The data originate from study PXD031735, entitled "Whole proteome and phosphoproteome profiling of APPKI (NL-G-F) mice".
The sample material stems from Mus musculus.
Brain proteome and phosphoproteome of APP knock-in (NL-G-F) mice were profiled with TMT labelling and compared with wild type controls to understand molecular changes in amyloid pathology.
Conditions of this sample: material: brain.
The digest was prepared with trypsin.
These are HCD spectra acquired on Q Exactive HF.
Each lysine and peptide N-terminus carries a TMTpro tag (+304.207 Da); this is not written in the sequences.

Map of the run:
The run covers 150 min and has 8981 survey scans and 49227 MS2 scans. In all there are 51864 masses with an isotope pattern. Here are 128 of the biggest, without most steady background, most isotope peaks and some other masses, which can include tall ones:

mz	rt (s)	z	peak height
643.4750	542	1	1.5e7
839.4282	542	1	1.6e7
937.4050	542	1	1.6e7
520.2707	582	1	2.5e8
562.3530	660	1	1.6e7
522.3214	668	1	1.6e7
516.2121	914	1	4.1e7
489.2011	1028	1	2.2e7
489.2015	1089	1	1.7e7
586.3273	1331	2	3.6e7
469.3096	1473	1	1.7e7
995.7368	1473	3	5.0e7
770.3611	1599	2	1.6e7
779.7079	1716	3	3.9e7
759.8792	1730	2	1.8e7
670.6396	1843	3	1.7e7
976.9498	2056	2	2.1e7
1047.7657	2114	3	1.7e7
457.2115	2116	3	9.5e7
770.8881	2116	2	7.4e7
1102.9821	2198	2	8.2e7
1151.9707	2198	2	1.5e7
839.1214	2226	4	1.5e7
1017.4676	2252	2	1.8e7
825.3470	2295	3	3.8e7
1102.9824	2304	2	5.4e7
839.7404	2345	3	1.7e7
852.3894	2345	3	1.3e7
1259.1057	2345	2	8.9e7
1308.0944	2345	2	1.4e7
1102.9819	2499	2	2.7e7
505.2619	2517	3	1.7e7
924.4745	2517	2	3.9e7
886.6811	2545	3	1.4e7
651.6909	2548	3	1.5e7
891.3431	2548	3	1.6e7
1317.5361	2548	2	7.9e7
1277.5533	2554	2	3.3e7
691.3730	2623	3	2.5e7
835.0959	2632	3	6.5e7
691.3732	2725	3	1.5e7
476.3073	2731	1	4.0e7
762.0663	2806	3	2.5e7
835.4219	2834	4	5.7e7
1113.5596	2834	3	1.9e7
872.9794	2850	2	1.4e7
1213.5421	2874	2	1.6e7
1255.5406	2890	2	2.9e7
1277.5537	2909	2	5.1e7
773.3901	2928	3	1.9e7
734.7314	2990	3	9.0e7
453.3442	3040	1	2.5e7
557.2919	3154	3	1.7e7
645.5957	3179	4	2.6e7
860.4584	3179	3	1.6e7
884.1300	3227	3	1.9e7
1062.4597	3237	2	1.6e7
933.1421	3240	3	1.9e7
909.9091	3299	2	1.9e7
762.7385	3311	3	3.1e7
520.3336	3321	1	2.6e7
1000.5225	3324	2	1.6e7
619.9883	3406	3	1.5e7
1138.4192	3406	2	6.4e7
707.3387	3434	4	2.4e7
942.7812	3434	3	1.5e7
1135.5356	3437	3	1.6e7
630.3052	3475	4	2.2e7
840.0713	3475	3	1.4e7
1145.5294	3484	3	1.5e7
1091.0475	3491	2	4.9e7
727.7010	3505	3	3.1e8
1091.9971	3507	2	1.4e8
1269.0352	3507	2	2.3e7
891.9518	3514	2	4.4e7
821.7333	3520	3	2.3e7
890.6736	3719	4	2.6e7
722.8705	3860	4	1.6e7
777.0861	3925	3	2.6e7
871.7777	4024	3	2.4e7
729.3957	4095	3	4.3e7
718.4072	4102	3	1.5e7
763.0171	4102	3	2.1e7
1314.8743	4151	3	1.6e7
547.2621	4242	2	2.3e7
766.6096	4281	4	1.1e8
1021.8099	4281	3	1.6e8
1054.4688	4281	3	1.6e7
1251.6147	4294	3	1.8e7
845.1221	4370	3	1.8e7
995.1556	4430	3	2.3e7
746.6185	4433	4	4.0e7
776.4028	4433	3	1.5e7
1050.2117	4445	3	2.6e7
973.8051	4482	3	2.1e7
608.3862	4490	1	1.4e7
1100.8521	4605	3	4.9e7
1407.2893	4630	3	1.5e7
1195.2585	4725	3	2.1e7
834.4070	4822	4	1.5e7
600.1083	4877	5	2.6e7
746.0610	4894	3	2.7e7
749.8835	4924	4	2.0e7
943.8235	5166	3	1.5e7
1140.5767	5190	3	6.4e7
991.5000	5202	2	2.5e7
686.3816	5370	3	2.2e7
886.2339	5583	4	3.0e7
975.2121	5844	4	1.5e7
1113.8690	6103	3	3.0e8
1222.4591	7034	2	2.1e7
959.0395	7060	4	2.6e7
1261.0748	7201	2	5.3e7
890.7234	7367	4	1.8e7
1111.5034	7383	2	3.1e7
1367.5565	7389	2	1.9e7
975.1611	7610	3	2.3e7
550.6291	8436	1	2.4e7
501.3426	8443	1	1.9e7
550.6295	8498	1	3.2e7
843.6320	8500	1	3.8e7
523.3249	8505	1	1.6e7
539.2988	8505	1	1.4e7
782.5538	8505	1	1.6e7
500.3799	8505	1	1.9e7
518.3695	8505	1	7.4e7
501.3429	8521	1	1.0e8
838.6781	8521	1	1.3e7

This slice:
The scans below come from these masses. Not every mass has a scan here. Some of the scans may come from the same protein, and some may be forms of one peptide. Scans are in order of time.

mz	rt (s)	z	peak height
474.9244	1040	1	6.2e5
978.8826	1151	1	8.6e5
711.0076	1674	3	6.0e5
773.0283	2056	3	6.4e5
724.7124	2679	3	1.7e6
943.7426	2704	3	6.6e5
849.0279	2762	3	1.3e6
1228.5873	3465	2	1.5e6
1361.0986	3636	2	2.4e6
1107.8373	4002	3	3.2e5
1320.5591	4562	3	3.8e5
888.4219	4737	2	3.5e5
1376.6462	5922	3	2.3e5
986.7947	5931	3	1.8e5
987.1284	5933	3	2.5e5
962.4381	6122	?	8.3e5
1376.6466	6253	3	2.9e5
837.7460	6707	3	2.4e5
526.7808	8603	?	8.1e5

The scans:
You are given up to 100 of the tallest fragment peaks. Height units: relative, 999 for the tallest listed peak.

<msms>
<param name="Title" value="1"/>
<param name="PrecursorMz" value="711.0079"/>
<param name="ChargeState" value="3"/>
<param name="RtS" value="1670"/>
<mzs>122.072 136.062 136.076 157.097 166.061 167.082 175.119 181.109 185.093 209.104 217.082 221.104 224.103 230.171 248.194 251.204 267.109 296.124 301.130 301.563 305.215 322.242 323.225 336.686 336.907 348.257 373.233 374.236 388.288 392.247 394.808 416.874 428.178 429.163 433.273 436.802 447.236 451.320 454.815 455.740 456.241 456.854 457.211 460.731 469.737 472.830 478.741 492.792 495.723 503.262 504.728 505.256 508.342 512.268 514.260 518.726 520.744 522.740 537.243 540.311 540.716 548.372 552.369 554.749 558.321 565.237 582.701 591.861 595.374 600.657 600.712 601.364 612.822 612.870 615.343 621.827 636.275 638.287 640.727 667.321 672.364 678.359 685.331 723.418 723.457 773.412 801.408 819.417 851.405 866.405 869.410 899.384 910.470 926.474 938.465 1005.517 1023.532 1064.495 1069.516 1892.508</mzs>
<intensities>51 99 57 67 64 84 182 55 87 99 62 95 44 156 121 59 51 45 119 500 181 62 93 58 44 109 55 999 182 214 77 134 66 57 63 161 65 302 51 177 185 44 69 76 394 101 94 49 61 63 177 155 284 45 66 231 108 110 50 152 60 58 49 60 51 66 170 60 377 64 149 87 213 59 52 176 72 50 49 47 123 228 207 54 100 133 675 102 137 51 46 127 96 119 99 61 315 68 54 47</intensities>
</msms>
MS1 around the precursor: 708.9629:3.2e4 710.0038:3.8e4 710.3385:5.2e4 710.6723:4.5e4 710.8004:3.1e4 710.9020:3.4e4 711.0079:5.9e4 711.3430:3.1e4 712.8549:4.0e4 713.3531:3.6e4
Potential peptides: unassigned

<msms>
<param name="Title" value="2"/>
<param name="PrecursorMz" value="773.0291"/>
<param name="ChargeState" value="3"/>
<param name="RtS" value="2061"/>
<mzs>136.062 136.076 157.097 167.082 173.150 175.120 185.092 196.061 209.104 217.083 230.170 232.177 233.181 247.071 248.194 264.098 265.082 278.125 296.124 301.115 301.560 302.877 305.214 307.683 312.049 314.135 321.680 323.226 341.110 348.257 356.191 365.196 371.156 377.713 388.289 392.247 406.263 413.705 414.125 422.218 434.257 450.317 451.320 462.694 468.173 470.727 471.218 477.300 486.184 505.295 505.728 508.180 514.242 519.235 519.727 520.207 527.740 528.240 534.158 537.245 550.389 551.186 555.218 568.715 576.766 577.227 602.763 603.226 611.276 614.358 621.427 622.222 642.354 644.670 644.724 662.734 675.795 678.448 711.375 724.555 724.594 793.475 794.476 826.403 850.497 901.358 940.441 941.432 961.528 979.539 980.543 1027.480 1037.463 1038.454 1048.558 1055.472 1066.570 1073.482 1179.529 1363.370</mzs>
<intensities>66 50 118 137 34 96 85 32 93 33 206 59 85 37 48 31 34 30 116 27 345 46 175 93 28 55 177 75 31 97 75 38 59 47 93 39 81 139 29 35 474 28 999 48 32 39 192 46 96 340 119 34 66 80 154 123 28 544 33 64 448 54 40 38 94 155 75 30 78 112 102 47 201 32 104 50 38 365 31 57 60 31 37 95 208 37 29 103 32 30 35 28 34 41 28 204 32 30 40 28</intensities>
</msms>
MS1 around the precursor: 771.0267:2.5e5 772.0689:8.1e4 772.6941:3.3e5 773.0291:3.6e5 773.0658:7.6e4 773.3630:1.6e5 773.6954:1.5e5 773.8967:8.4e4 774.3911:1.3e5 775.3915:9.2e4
Potential peptides:
#1 EAHS[Phospho]DDNPSEGDGAVK selected as M+1 - 99%
Protein: Rho guanine nucleotide exchange factor 12 (Arhgef12, F8VQN6)
Assignments: y1 at 451.32, y2 at 550.39, y3 at 621.43, y4 at 678.45, y5 at 793.48, y6 at 850.50, y7 at 979.54, y8 at 1066.57, b1 at 434.26, b2 at 505.30, b3 at 642.35, b3^2 at 321.68, b5^2 at 462.69, b6^2 at 520.21, b7^2 at 577.23, y7-H2O at 961.53, y8-H2O at 1048.56, b4-H3PO4 at 711.38, b4-H3PO4^2 at 356.19, b5-H3PO4 at 826.40, b5-H3PO4^2 at 413.71, b6-H3PO4 at 941.43, b6-H3PO4^2 at 471.22, b7-H3PO4 at 1055.47, b7-H3PO4^2 at 528.24, b7-NH3^2 at 568.72, b8-H3PO4^2 at 576.77, a1 at 406.26, a2 at 477.30, a3 at 614.36, PS-CO internal at 157.10, PS-H2O internal at 167.08, PS internal at 185.09, AH internal at 209.10, SE internal at 217.08, PSE-H2O internal at 296.12, GDGA internal at 301.12, PSE internal at 314.14, PSEG internal at 371.16, PSEGD internal at 486.18, whole tag at 305.21, y5+i at 794.48, y7+i at 980.54

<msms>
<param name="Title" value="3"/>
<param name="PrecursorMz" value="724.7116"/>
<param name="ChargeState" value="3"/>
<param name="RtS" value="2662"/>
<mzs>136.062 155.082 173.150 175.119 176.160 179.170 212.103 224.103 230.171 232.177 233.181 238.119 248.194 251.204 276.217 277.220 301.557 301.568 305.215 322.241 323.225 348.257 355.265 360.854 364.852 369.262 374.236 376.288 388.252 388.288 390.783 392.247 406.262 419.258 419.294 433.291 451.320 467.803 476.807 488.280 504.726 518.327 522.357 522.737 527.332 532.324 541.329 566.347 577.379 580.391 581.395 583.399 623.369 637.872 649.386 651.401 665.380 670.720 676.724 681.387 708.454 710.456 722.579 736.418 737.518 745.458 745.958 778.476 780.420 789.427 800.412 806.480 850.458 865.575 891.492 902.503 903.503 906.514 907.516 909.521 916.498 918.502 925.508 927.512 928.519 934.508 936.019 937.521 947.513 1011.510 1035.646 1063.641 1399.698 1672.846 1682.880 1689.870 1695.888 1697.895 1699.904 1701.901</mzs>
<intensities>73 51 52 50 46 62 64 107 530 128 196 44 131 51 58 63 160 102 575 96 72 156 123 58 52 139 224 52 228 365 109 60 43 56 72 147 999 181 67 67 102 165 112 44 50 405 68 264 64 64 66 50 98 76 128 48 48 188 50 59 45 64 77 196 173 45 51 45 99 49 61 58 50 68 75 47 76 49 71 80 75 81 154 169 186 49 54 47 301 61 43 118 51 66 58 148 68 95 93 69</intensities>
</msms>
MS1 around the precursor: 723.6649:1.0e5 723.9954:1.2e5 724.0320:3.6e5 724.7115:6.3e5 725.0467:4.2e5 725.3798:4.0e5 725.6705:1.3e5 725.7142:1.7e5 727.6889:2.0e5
Potential peptides:
#1 KQS[Phospho]EPNSM[Oxidation]DK - 99%
Protein: Sodium-driven chloride bicarbonate exchanger (Slc4a10, Q5DTL9)
Assignments: y1 at 451.32, y2 at 566.35, y4 at 800.41, y6 at 1011.51, b1 at 737.52, b1^2 at 369.26, b2 at 865.58, b2^2 at 433.29, y3-CH4SO at 649.39, y4-CH4SO at 736.42, y5-CH4SO at 850.46, y6-CH4SO at 947.51, b3-H3PO4^2 at 467.80, b4-H3PO4 at 1063.64, b4-H3PO4^2 at 532.32, b6-H3PO4^2 at 637.87, b7-H3PO4^2 at 681.39, whole tag at 305.22

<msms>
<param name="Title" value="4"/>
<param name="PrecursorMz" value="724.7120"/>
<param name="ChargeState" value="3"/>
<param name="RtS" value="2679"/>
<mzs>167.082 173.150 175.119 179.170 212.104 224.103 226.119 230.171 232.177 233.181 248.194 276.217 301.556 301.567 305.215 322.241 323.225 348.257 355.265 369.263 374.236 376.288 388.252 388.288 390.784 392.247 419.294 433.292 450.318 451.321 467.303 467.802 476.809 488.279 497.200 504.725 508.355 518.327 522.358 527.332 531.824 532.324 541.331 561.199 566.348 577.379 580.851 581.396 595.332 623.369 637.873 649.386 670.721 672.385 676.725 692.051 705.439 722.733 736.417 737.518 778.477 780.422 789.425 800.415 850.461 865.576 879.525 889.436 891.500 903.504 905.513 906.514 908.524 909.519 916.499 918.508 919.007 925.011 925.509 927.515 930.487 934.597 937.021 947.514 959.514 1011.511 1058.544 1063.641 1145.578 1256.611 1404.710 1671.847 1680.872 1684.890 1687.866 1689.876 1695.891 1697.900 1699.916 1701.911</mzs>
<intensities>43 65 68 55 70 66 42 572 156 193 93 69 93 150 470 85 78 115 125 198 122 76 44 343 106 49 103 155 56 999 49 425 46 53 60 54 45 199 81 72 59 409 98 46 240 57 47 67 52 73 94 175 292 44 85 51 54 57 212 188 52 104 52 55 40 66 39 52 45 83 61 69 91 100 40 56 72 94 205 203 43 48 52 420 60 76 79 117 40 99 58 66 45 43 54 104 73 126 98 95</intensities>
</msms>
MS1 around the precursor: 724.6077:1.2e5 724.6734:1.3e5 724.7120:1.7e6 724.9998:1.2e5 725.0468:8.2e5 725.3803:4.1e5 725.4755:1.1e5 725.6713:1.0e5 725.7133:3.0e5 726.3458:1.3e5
Same precursor as scan 3 and at about the same time. Shared peaks include scan 3's b1, b1^2, b2, b2^2, y1, y2, y4 and y6.
Potential peptides:
#1 KQS[Phospho]EPNSM[Oxidation]DK - 99%
Protein: Sodium-driven chloride bicarbonate exchanger (Slc4a10, Q5DTL9)
Assignments: y1 at 451.32, y2 at 566.35, y4 at 800.42, y6 at 1011.51, b1 at 737.52, b1^2 at 369.26, b2 at 865.58, b2^2 at 433.29, y3-CH4SO at 649.39, y4-CH4SO at 736.42, y5-CH4SO at 850.46, y6-CH4SO at 947.51, b3-H3PO4 at 934.60, b3-H3PO4^2 at 467.80, b4-H3PO4 at 1063.64, b4-H3PO4^2 at 532.32, b5-H3PO4^2 at 580.85, b6-H3PO4^2 at 637.87, precursor-H3PO4^3 at 692.05, PNSM[Oxidation]D internal at 561.20, whole tag at 305.22

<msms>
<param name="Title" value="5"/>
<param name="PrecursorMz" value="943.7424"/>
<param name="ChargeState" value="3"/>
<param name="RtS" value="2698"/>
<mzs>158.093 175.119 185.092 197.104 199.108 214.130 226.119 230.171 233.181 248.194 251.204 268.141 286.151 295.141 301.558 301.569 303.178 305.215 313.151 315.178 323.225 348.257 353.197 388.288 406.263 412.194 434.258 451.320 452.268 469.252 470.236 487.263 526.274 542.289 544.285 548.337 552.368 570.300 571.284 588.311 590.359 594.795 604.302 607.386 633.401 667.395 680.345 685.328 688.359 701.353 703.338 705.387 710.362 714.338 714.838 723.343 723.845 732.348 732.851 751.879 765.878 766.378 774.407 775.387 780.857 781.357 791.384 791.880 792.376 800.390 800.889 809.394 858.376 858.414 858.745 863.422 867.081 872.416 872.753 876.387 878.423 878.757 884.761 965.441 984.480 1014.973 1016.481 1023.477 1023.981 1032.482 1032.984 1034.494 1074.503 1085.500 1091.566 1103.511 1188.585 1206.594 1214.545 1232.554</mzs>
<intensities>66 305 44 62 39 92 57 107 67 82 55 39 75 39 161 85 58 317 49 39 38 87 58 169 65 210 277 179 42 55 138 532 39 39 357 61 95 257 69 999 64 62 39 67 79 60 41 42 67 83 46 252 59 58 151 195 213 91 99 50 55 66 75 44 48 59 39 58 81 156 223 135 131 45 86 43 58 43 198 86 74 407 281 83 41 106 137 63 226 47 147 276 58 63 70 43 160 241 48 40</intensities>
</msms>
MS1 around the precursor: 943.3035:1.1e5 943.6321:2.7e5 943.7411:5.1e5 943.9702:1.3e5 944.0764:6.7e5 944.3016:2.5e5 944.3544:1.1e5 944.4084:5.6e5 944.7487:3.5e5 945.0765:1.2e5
Potential peptides:
#1 ERDS[Phospho]GLEDGRESPS[Phospho]FDTPSQR - 60%
#2 ERDS[Phospho]GLEDGRES[Phospho]PSFDTPSQR - 20%
#3 ERDS[Phospho]GLEDGRESPSFDT[Phospho]PSQR - 15%
Protein: Sodium-driven chloride bicarbonate exchanger (Slc4a10, Q5DTL9)
Assignments, taking the likeliest candidate: y1 at 175.12, y2 at 303.18, y4 at 487.26, y5 at 588.31, y6 at 703.34, b1 at 434.26, b2 at 590.36, b3 at 705.39, b3^2 at 353.20, b12^2 at 858.38, y1-NH3 at 158.09, y2-NH3 at 286.15, y4-H2O at 469.25, y4-NH3 at 470.24, y5-H2O at 570.30, y5-NH3 at 571.28, y6-H2O at 685.33, y9-H3PO4 at 1016.48, y10-H3PO4 at 1103.51, y11-H3PO4 at 1232.55, y13-H3PO4^2 at 723.34, y14-H3PO4^2 at 780.86, b3-NH3 at 688.36, b4-H3PO4 at 774.41, b8-H3PO4 at 1188.59, b8-H3PO4^2 at 594.80, b10-H3PO4^2 at 701.35, b11-H3PO4^2 at 765.88, b12-H3PO4^2 at 809.39, a1 at 406.26, PSQ-H2O internal at 295.14, PSQ internal at 313.15, whole tag at 305.22, y13-H3PO4^2+i at 723.85, b11-H3PO4^2+i at 766.38, y14-H3PO4^2+i at 781.36

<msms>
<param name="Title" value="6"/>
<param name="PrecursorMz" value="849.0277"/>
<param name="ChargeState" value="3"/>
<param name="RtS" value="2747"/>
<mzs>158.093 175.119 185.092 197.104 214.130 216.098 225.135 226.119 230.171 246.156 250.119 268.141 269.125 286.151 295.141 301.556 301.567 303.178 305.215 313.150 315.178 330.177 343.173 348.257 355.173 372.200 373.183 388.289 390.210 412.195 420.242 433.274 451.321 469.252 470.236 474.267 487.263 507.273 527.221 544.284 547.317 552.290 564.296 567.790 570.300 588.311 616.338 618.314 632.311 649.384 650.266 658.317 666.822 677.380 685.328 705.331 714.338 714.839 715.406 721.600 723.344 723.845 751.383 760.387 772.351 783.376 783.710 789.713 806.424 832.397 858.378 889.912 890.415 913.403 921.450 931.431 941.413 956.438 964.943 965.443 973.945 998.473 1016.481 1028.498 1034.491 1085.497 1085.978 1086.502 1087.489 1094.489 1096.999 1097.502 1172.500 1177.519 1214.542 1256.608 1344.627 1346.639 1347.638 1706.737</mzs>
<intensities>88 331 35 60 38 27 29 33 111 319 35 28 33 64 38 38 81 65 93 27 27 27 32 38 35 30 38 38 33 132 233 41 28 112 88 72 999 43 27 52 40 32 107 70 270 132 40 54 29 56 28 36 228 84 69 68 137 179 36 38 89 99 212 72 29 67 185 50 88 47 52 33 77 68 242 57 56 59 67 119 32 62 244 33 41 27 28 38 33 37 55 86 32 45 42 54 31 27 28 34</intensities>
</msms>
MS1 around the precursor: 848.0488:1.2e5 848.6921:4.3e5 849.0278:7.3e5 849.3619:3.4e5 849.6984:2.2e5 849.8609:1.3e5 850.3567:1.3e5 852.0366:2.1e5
Potential peptides:
#1 DSGLEDGRES[Phospho]PSFDT[Phospho]PSQR selected as M+1 - 98%
Protein: Sodium-driven chloride bicarbonate exchanger (Slc4a10, Q5DTL9)
Assignments: y1 at 175.12, y2 at 303.18, y3 at 390.21, y4 at 487.26, b1 at 420.24, b2 at 507.27, b3 at 564.30, b4 at 677.38, b5 at 806.42, b6 at 921.45, b8^2 at 567.79, b9^2 at 632.31, y1-NH3 at 158.09, y2-NH3 at 286.15, y3-H2O at 372.20, y3-NH3 at 373.18, y4-H2O at 469.25, y4-NH3 at 470.24, y5-H3PO4 at 570.30, y5-H2O at 650.27, y6-H3PO4 at 685.33, y7-H3PO4 at 832.40, y9-H3PO4 at 1016.48, b10-H3PO4^2 at 666.82, b14-H3PO4^2 at 889.91, a4 at 649.38, PS internal at 185.09, GR internal at 214.13, SQ internal at 216.10, PSQ-H2O internal at 295.14, PSQ internal at 313.15, GRE internal at 343.17, whole tag at 305.22, b14-H3PO4^2+i at 890.42

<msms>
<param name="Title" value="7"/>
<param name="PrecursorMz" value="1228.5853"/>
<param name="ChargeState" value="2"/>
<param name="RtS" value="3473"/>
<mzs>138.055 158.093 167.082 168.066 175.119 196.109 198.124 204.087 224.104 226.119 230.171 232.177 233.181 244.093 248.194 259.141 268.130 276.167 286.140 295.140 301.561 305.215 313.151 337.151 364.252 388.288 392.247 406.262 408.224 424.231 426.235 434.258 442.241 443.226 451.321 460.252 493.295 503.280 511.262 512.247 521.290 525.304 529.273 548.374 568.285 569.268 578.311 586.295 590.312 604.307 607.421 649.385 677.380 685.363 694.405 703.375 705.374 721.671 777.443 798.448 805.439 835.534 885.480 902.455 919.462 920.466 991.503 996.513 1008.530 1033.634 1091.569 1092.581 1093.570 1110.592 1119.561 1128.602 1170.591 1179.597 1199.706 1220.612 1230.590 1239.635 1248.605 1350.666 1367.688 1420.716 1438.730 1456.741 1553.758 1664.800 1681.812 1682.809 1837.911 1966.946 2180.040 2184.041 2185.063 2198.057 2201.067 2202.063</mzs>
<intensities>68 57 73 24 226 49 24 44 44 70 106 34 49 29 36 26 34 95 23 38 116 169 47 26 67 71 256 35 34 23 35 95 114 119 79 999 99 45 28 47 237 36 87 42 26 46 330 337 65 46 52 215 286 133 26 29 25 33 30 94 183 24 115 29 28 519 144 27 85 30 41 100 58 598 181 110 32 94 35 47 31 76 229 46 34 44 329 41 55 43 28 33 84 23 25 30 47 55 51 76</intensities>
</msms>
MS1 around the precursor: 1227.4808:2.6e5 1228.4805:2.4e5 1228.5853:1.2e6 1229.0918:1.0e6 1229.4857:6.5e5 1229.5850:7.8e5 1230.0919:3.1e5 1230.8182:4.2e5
Potential peptides:
#1 SEGVQDAQEPQSLVGS[Phospho]PSTR - 99%
Protein: Rho guanine nucleotide exchange factor 12 (Arhgef12, F8VQN6)
Assignments: y1 at 175.12, y2 at 276.17, y4 at 460.25, b1 at 392.25, b2 at 521.29, b3 at 578.31, b4 at 677.38, b5 at 805.44, b6 at 920.47, b7 at 991.50, b8 at 1119.56, b9 at 1248.61, y1-NH3 at 158.09, y2-NH3 at 259.14, y4-H2O at 442.24, y4-NH3 at 443.23, y5-H3PO4 at 529.27, y6-H3PO4 at 586.30, y7-H3PO4 at 685.36, y8-H3PO4 at 798.45, y9-H3PO4 at 885.48, y11-H3PO4 at 1110.59, y12-H3PO4 at 1239.64, y13-H3PO4 at 1367.69, y14-H3PO4 at 1438.73, y15-H3PO4 at 1553.76, y16-H3PO4 at 1681.81, y18-H3PO4 at 1837.91, y18-H3PO4^2 at 919.46, y19-H3PO4 at 1966.95, b2-H2O at 503.28, b6-H2O at 902.46, b9-H2O at 1230.59, a1 at 364.25, a2 at 493.30, a4 at 649.39, a5 at 777.44, a8 at 1091.57, a9 at 1220.61, precursor-H3PO4^2 at 1179.60, PQ-CO internal at 198.12, PQ internal at 226.12, QD internal at 244.09, EGV-H2O internal at 268.13, EGV internal at 286.14, PQS-H2O internal at 295.14, PQS internal at 313.15, PQSL internal at 426.24, PQSLV internal at 525.30, whole tag at 305.22, y16-H3PO4+i at 1682.81

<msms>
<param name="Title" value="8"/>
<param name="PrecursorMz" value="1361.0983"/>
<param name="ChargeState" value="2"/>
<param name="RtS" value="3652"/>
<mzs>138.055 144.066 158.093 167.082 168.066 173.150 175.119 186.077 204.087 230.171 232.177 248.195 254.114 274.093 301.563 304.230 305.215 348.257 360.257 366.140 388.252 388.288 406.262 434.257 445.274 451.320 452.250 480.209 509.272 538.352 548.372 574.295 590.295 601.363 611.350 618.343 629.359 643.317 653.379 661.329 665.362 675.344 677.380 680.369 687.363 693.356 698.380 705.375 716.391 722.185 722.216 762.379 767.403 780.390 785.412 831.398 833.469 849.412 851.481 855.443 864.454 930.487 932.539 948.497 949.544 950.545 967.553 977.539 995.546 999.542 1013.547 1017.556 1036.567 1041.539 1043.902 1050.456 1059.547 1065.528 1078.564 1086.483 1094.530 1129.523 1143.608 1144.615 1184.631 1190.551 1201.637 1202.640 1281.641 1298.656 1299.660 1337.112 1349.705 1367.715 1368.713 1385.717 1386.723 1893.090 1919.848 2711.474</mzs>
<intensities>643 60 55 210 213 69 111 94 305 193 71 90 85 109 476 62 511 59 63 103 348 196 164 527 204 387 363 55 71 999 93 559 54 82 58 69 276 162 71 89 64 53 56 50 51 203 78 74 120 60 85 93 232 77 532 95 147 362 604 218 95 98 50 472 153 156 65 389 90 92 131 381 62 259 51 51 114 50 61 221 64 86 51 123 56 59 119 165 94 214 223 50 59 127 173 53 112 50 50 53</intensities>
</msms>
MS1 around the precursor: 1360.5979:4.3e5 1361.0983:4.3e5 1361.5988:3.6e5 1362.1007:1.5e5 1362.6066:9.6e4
Potential peptides:
#1 EPSSPGTDDVFTPGSSDS[Phospho]PSSQR - 60%
#2 EPSSPGTDDVFTPGSS[Phospho]DSPSSQR - 10%
#3 EPSSPGTDDVFTPGS[Phospho]SDSPSSQR - 10%
#4 EPSSPGTDDVFT[Phospho]PGSSDSPSSQR - 5%
Protein: Sodium/hydrogen exchanger 1 (Slc9a1, Q61165)
Assignments, taking the likeliest candidate: y1 at 175.12, y5 at 574.30, b1 at 434.26, b3 at 618.34, b4 at 705.38, b9 at 1190.55, y1-NH3 at 158.09, y6-H3PO4 at 643.32, y11-H3PO4 at 1086.48, b4-H2O at 687.36, a1 at 406.26, a4 at 677.38, whole tag at 305.22

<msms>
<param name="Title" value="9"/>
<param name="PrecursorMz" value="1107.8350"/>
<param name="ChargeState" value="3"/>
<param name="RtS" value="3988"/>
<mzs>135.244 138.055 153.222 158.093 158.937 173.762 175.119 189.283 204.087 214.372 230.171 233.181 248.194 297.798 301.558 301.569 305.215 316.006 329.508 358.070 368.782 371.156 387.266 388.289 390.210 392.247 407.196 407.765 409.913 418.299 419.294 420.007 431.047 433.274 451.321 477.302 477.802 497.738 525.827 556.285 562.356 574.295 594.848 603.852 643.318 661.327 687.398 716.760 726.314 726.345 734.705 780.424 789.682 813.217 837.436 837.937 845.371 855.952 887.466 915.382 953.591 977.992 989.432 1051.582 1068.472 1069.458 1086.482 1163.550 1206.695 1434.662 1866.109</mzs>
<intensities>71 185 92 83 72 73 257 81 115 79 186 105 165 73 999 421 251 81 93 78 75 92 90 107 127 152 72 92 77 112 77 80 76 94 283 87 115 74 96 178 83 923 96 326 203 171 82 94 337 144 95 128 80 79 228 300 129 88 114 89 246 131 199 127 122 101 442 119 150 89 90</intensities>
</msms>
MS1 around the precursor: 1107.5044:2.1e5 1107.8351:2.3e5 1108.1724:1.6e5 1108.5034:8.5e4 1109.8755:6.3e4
Potential peptides:
#1 SKEPSS[Phospho]PGTDDVFTPGSSDS[Phospho]PSSQR selected as M+1 - 50%
#2 SKEPSS[Phospho]PGTDDVFTPGSS[Phospho]DSPSSQR selected as M+1 - 15%
#3 SKEPS[Phospho]SPGTDDVFTPGSSDS[Phospho]PSSQR selected as M+1 - 10%
Protein: Sodium/hydrogen exchanger 1 (Slc9a1, Q61165), if the peptide is right
Assignments, taking the likeliest candidate: y1 at 175.12, y3 at 390.21, y5 at 574.30, b1 at 392.25, b3 at 953.59, b3^2 at 477.30, b4^2 at 525.83, y1-NH3 at 158.09, y5-H2O at 556.29, y6-H3PO4 at 643.32, y8-H3PO4 at 845.37, y10-H3PO4 at 989.43, y11-H3PO4 at 1086.48, b6-H3PO4 at 1206.70, b6-H3PO4^2 at 603.85, PGTD internal at 371.16, whole tag at 305.22, b3^2+i at 477.80

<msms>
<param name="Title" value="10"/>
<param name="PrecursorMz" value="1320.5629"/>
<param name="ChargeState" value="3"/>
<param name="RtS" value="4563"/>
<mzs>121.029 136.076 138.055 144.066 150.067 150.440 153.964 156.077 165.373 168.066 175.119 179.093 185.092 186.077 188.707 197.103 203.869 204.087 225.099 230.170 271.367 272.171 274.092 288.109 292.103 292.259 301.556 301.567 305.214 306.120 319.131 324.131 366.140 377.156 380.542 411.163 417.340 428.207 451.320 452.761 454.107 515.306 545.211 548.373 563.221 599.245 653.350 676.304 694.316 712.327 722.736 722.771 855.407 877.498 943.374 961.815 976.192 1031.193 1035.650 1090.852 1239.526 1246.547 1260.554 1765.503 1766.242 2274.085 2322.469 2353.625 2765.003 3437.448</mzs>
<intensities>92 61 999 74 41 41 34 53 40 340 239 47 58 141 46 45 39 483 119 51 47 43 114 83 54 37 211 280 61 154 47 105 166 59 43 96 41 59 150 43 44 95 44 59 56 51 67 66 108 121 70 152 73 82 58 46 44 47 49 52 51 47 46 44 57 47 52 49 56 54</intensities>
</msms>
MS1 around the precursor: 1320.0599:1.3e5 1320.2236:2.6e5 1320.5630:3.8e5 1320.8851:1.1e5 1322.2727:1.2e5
Potential peptides: no reliable match

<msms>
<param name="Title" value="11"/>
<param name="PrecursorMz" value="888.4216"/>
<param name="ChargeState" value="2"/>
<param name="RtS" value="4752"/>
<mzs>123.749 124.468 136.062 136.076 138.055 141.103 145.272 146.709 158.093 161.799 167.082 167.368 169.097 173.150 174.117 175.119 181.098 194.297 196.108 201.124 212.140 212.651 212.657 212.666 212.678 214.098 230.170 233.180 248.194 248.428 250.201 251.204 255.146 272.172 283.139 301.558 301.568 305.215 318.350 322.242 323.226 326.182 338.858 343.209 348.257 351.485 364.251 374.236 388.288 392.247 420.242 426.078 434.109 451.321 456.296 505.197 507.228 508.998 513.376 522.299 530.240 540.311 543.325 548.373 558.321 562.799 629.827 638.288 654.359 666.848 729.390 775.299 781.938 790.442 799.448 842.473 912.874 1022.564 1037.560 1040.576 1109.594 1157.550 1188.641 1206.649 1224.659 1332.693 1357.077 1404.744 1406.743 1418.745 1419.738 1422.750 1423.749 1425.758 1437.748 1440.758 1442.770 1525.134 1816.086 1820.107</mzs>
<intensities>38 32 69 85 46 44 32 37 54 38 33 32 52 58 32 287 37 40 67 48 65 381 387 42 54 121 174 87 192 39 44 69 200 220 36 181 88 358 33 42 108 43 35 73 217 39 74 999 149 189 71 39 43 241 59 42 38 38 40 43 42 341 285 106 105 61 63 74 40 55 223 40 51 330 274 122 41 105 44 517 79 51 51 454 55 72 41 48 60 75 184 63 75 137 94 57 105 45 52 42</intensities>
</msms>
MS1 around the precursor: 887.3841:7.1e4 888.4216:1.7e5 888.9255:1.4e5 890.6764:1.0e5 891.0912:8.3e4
Potential peptides:
#1 S[Phospho]PS[Phospho]PTLGESLAPR - 95%
Protein: Pleckstrin homology-like domain family B member 1 (Phldb1, Q6PDH0)
Assignments: y1 at 175.12, y2 at 272.17, y3 at 343.21, y4 at 456.30, y5 at 543.33, y7 at 729.39, y8 at 842.47, y10 at 1040.58, y1-NH3 at 158.09, y2-NH3 at 255.15, y3-NH3 at 326.18, y6-H2O at 654.36, y10-H2O at 1022.56, y11-H3PO4 at 1109.59, y12-H3PO4 at 1206.65, b3-H3PO4 at 638.29, whole tag at 305.22

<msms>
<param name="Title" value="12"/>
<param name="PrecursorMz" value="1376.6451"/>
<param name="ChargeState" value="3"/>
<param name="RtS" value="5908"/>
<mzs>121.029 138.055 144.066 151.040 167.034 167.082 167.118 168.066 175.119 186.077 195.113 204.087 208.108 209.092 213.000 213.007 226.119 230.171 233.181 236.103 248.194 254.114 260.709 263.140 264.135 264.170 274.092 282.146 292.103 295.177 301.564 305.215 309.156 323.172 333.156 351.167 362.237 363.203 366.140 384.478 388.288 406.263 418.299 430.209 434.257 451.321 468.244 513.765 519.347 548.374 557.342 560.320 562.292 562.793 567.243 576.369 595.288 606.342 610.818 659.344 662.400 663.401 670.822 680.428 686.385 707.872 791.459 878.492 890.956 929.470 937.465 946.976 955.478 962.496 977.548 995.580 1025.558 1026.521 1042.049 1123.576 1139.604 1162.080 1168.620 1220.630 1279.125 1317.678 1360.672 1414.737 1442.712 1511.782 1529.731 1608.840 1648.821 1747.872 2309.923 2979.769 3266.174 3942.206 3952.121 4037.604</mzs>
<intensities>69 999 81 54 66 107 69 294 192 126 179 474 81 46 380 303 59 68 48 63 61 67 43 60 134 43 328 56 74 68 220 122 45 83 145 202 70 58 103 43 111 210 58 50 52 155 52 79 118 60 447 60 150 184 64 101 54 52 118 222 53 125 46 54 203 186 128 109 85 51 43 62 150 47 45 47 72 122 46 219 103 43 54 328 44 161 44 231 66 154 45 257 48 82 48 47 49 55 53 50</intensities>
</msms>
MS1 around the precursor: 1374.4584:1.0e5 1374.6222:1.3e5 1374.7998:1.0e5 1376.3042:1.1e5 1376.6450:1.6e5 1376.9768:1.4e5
Potential peptides:
#1 TLGSQSFNTSDSTM[Oxidation]LT[Phospho]PPSS[Phospho]PPPPPPPNEEPATLR - 40%
#2 TLGSQSFNTSDSTM[Oxidation]LTPPS[Phospho]S[Phospho]PPPPPPPNEEPATLR - 15%
#3 TLGSQSFNTSDST[Phospho]M[Oxidation]LTPPSS[Phospho]PPPPPPPNEEPATLR - 10%
#4 TLGSQSFNTSDSTM[Oxidation]LT[Phospho]PPS[Phospho]SPPPPPPPNEEPATLR - 5%
Protein: [F-actin]-monooxygenase MICAL3 (Mical3, Q8CJ19), if the peptide is right
Assignments, taking the likeliest candidate: y1 at 175.12, y5 at 557.34, y6 at 686.39, y8 at 929.47, y9 at 1026.52, y9^2 at 513.77, y10 at 1123.58, y10^2 at 562.29, y11 at 1220.63, y11^2 at 610.82, y12 at 1317.68, y12^2 at 659.34, y13 at 1414.74, y13^2 at 707.87, y14 at 1511.78, y15 at 1608.84, b1 at 406.26, b2 at 519.35, b3 at 576.37, b4 at 663.40, b5 at 791.46, b6 at 878.49, b7 at 1025.56, b8 at 1139.60, b11 at 1442.71, b12 at 1529.73, a3 at 548.37, PPS-H2O internal at 264.14, PPS internal at 282.15, PPN internal at 309.16, PPNEE internal at 567.24, whole tag at 305.22, y10^2+i at 562.79

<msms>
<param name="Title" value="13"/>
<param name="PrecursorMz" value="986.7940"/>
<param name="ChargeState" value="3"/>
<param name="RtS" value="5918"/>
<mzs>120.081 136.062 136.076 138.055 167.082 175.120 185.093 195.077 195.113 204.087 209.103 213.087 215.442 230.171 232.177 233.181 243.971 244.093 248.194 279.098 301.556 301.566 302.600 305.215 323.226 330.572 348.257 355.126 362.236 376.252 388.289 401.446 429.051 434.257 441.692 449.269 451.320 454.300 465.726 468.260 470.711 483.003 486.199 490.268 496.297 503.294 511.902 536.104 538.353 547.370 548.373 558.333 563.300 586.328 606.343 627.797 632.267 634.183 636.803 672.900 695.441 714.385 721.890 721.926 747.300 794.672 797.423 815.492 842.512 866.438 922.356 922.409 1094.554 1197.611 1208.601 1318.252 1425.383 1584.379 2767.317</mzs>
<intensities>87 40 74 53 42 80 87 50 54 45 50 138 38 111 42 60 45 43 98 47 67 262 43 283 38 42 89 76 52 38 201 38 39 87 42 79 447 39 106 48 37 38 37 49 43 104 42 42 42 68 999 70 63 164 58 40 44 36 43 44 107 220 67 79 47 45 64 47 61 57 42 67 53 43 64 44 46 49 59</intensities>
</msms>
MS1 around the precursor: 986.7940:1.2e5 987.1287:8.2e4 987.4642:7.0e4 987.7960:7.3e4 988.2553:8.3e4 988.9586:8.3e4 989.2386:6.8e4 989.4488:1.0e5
Potential peptides:
#1 GSHQM[Oxidation]S[Phospho]LDNPDYQQDFFPK - 99%
Protein: Epidermal growth factor receptor (Egfr, Q01279)
Assignments: y1 at 451.32, y2 at 548.37, y3 at 695.44, y4 at 842.51, b1 at 362.24, b2 at 449.27, b3 at 586.33, b4 at 714.39, b5-CH4SO at 797.42, b6-H3PO4^2 at 465.73, b9-H3PO4^2 at 636.80, a3 at 558.33, PDYQQ internal at 632.27, PDYQQD internal at 747.30, F immonium at 120.08, Y immonium at 136.08, whole tag at 305.22

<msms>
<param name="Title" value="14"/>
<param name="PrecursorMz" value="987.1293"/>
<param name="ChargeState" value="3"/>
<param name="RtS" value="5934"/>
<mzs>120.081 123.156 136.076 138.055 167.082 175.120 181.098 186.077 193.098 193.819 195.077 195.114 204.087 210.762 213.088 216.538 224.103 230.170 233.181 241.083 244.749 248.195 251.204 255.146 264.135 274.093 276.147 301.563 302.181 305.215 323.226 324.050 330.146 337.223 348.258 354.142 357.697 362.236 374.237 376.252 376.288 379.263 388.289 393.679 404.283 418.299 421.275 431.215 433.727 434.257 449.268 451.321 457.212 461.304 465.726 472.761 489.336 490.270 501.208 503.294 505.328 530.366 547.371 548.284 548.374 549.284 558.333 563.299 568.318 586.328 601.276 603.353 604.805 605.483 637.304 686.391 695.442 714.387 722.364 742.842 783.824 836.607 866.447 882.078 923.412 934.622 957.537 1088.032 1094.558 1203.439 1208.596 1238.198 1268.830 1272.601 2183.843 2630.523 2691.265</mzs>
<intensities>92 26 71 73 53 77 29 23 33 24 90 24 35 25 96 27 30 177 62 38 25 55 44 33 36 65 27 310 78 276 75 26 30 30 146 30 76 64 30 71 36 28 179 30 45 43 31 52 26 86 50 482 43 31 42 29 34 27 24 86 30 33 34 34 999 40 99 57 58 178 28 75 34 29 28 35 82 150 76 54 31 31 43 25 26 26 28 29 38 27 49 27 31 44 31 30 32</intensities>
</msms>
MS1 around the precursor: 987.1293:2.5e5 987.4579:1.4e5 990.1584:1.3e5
Potential peptides:
#1 GSHQM[Oxidation]S[Phospho]LDNPDYQQDFFPK selected as M+1 - 98%
Protein: Epidermal growth factor receptor (Egfr, Q01279)
Assignments: y1 at 451.32, y2 at 548.37, y3 at 695.44, y5 at 957.54, b1 at 362.24, b2 at 449.27, b3 at 586.33, b4 at 714.39, b4^2 at 357.70, b5^2 at 431.22, y2-H2O at 530.37, b3-H2O at 568.32, b6-H3PO4^2 at 465.73, b9-H3PO4 at 1272.60, b11-H3PO4^2 at 742.84, a2 at 421.28, a3 at 558.33, a4 at 686.39, F immonium at 120.08, Y immonium at 136.08, whole tag at 305.22

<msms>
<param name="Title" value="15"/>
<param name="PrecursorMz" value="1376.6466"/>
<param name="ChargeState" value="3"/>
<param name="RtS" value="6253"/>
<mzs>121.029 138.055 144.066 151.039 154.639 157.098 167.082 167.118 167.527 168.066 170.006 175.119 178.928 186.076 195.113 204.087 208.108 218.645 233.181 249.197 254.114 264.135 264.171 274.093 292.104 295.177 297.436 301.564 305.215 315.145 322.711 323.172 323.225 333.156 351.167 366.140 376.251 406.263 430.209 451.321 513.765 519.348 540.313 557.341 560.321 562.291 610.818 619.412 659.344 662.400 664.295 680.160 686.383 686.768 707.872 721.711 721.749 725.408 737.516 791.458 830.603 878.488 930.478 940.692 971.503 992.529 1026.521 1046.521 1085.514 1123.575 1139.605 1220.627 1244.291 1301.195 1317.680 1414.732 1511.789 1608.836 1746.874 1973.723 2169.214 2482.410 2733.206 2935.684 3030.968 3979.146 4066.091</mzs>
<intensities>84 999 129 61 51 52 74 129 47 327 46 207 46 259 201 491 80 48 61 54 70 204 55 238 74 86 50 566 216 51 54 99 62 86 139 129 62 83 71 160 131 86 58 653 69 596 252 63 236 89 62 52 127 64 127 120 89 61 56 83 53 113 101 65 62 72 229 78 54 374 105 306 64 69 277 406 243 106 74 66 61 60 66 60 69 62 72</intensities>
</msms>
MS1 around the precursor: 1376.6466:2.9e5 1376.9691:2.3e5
Potential peptides:
#1 TLGSQSFNTS[Phospho]DSTM[Oxidation]LTPPSS[Phospho]PPPPPPPNEEPATLR - 10%
#2 TLGSQSFNTSDSTM[Oxidation]LT[Phospho]PPSS[Phospho]PPPPPPPNEEPATLR - 10%
#3 TLGSQSFNTS[Phospho]DSTM[Oxidation]LT[Phospho]PPSSPPPPPPPNEEPATLR - 10%
#4 TLGSQSFNT[Phospho]SDSTM[Oxidation]LTPPSS[Phospho]PPPPPPPNEEPATLR - 10%
Protein: [F-actin]-monooxygenase MICAL3 (Mical3, Q8CJ19), if the peptide is right
Assignments, taking the likeliest candidate: y1 at 175.12, y5 at 557.34, y6 at 686.38, y9 at 1026.52, y9^2 at 513.77, y10 at 1123.58, y10^2 at 562.29, y11 at 1220.63, y11^2 at 610.82, y12 at 1317.68, y12^2 at 659.34, y13 at 1414.73, y13^2 at 707.87, y14 at 1511.79, y15 at 1608.84, b1 at 406.26, b2 at 519.35, b5 at 791.46, b6 at 878.49, b8 at 1139.61, y5-NH3 at 540.31, PPPNEE internal at 664.30, whole tag at 305.22

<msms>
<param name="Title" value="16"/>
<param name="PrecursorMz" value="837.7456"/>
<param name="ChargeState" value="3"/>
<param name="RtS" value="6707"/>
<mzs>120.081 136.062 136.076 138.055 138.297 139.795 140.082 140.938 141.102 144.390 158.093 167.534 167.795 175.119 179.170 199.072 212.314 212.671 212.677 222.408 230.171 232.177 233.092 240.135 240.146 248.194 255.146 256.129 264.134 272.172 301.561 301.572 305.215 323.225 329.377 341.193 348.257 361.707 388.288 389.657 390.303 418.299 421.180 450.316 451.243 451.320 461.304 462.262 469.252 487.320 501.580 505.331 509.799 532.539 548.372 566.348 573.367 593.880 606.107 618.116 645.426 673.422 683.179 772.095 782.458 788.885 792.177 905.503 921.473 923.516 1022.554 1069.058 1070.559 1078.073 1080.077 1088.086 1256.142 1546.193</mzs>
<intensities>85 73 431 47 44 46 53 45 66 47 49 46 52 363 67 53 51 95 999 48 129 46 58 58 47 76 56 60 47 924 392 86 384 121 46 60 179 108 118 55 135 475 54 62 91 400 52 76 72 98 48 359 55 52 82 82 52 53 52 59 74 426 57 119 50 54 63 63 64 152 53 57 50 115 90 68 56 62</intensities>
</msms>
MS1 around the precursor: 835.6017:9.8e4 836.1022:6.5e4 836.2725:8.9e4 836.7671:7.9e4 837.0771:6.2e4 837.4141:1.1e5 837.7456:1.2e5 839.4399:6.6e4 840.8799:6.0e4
Potential peptides:
#1 LSPAYSLGSLTGAS[Phospho]PRQS[Phospho]PR selected as M+2 - 65%
#2 LSPAYSLGS[Phospho]LTGASPRQS[Phospho]PR selected as M+2 - 15%
#3 LSPAYSLGSLT[Phospho]GASPRQS[Phospho]PR selected as M+2 - 10%
Protein: Pleckstrin homology-like domain family B member 1 (Phldb1, Q6PDH0)
Assignments, taking the likeliest candidate: y1 at 175.12, y2 at 272.17, b1 at 418.30, b2 at 505.33, b4 at 673.42, b6 at 923.52, y1-NH3 at 158.09, y2-NH3 at 255.15, y3-H3PO4 at 341.19, y4-H3PO4 at 469.25, y6-H3PO4^2 at 361.71, b2-H2O at 487.32, b6-H2O at 905.50, a1 at 390.30, a4 at 645.43, SPA internal at 256.13, Y immonium at 136.08, whole tag at 305.22

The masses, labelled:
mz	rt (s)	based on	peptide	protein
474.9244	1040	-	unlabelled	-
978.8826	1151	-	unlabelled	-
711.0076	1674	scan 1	unlabelled	-
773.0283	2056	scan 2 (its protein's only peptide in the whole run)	EAHS[Phospho]DDNPSEGDGAVK selected as M+1	Arhgef12 (rests on one peptide)
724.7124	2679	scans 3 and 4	KQS[Phospho]EPNSM[Oxidation]DK	Slc4a10
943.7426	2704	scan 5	ERDS[Phospho]GLEDGRESPS[Phospho]FDTPSQR (site uncertain)	Slc4a10
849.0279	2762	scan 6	DSGLEDGRES[Phospho]PSFDT[Phospho]PSQR selected as M+1	Slc4a10
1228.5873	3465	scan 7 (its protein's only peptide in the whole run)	SEGVQDAQEPQSLVGS[Phospho]PSTR	Arhgef12 (rests on one peptide)
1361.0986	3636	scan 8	EPSSPGTDDVFTPGSSDS[Phospho]PSSQR (site uncertain)	Slc9a1
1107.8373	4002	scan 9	SKEPSS[Phospho]PGTDDVFTPGSSDS[Phospho]PSSQR selected as M+1 (only a guess)	Slc9a1, if the peptide is right
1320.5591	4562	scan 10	unlabelled	-
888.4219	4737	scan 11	S[Phospho]PS[Phospho]PTLGESLAPR	Phldb1
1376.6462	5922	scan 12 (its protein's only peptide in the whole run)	TLGSQSFNTSDSTM[Oxidation]LT[Phospho]PPSS[Phospho]PPPPPPPNEEPATLR (only a guess)	Mical3, if the peptide is right (rests on one peptide)
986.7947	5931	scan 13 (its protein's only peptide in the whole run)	GSHQM[Oxidation]S[Phospho]LDNPDYQQDFFPK	Egfr (rests on one peptide)
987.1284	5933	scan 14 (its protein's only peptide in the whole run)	GSHQM[Oxidation]S[Phospho]LDNPDYQQDFFPK selected as M+1	Egfr (rests on one peptide)
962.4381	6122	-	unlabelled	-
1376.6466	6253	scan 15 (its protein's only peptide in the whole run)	TLGSQSFNTS[Phospho]DSTM[Oxidation]LTPPSS[Phospho]PPPPPPPNEEPATLR (only a guess)	Mical3, if the peptide is right (rests on one peptide)
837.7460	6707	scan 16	LSPAYSLGSLTGAS[Phospho]PRQS[Phospho]PR selected as M+2 (site uncertain)	Phldb1
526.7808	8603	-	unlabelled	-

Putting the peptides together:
- Scans 2 and 7: 2 peptides of Rho guanine nucleotide exchange factor 12 (Arhgef12, F8VQN6). These scans cover residues 327-346 and 1387-1402 of its 1544 residues.
- Scans 3, 4, 5 and 6: 3 peptides of Sodium-driven chloride bicarbonate exchanger (Slc4a10, Q5DTL9). These scans cover residues 78-98 and 245-254 of its 1118 residues.
- Scans 11 and 16: 2 peptides of Pleckstrin homology-like domain family B member 1 (Phldb1, Q6PDH0). These scans cover residues 520-532 and 540-559 of its 1371 residues.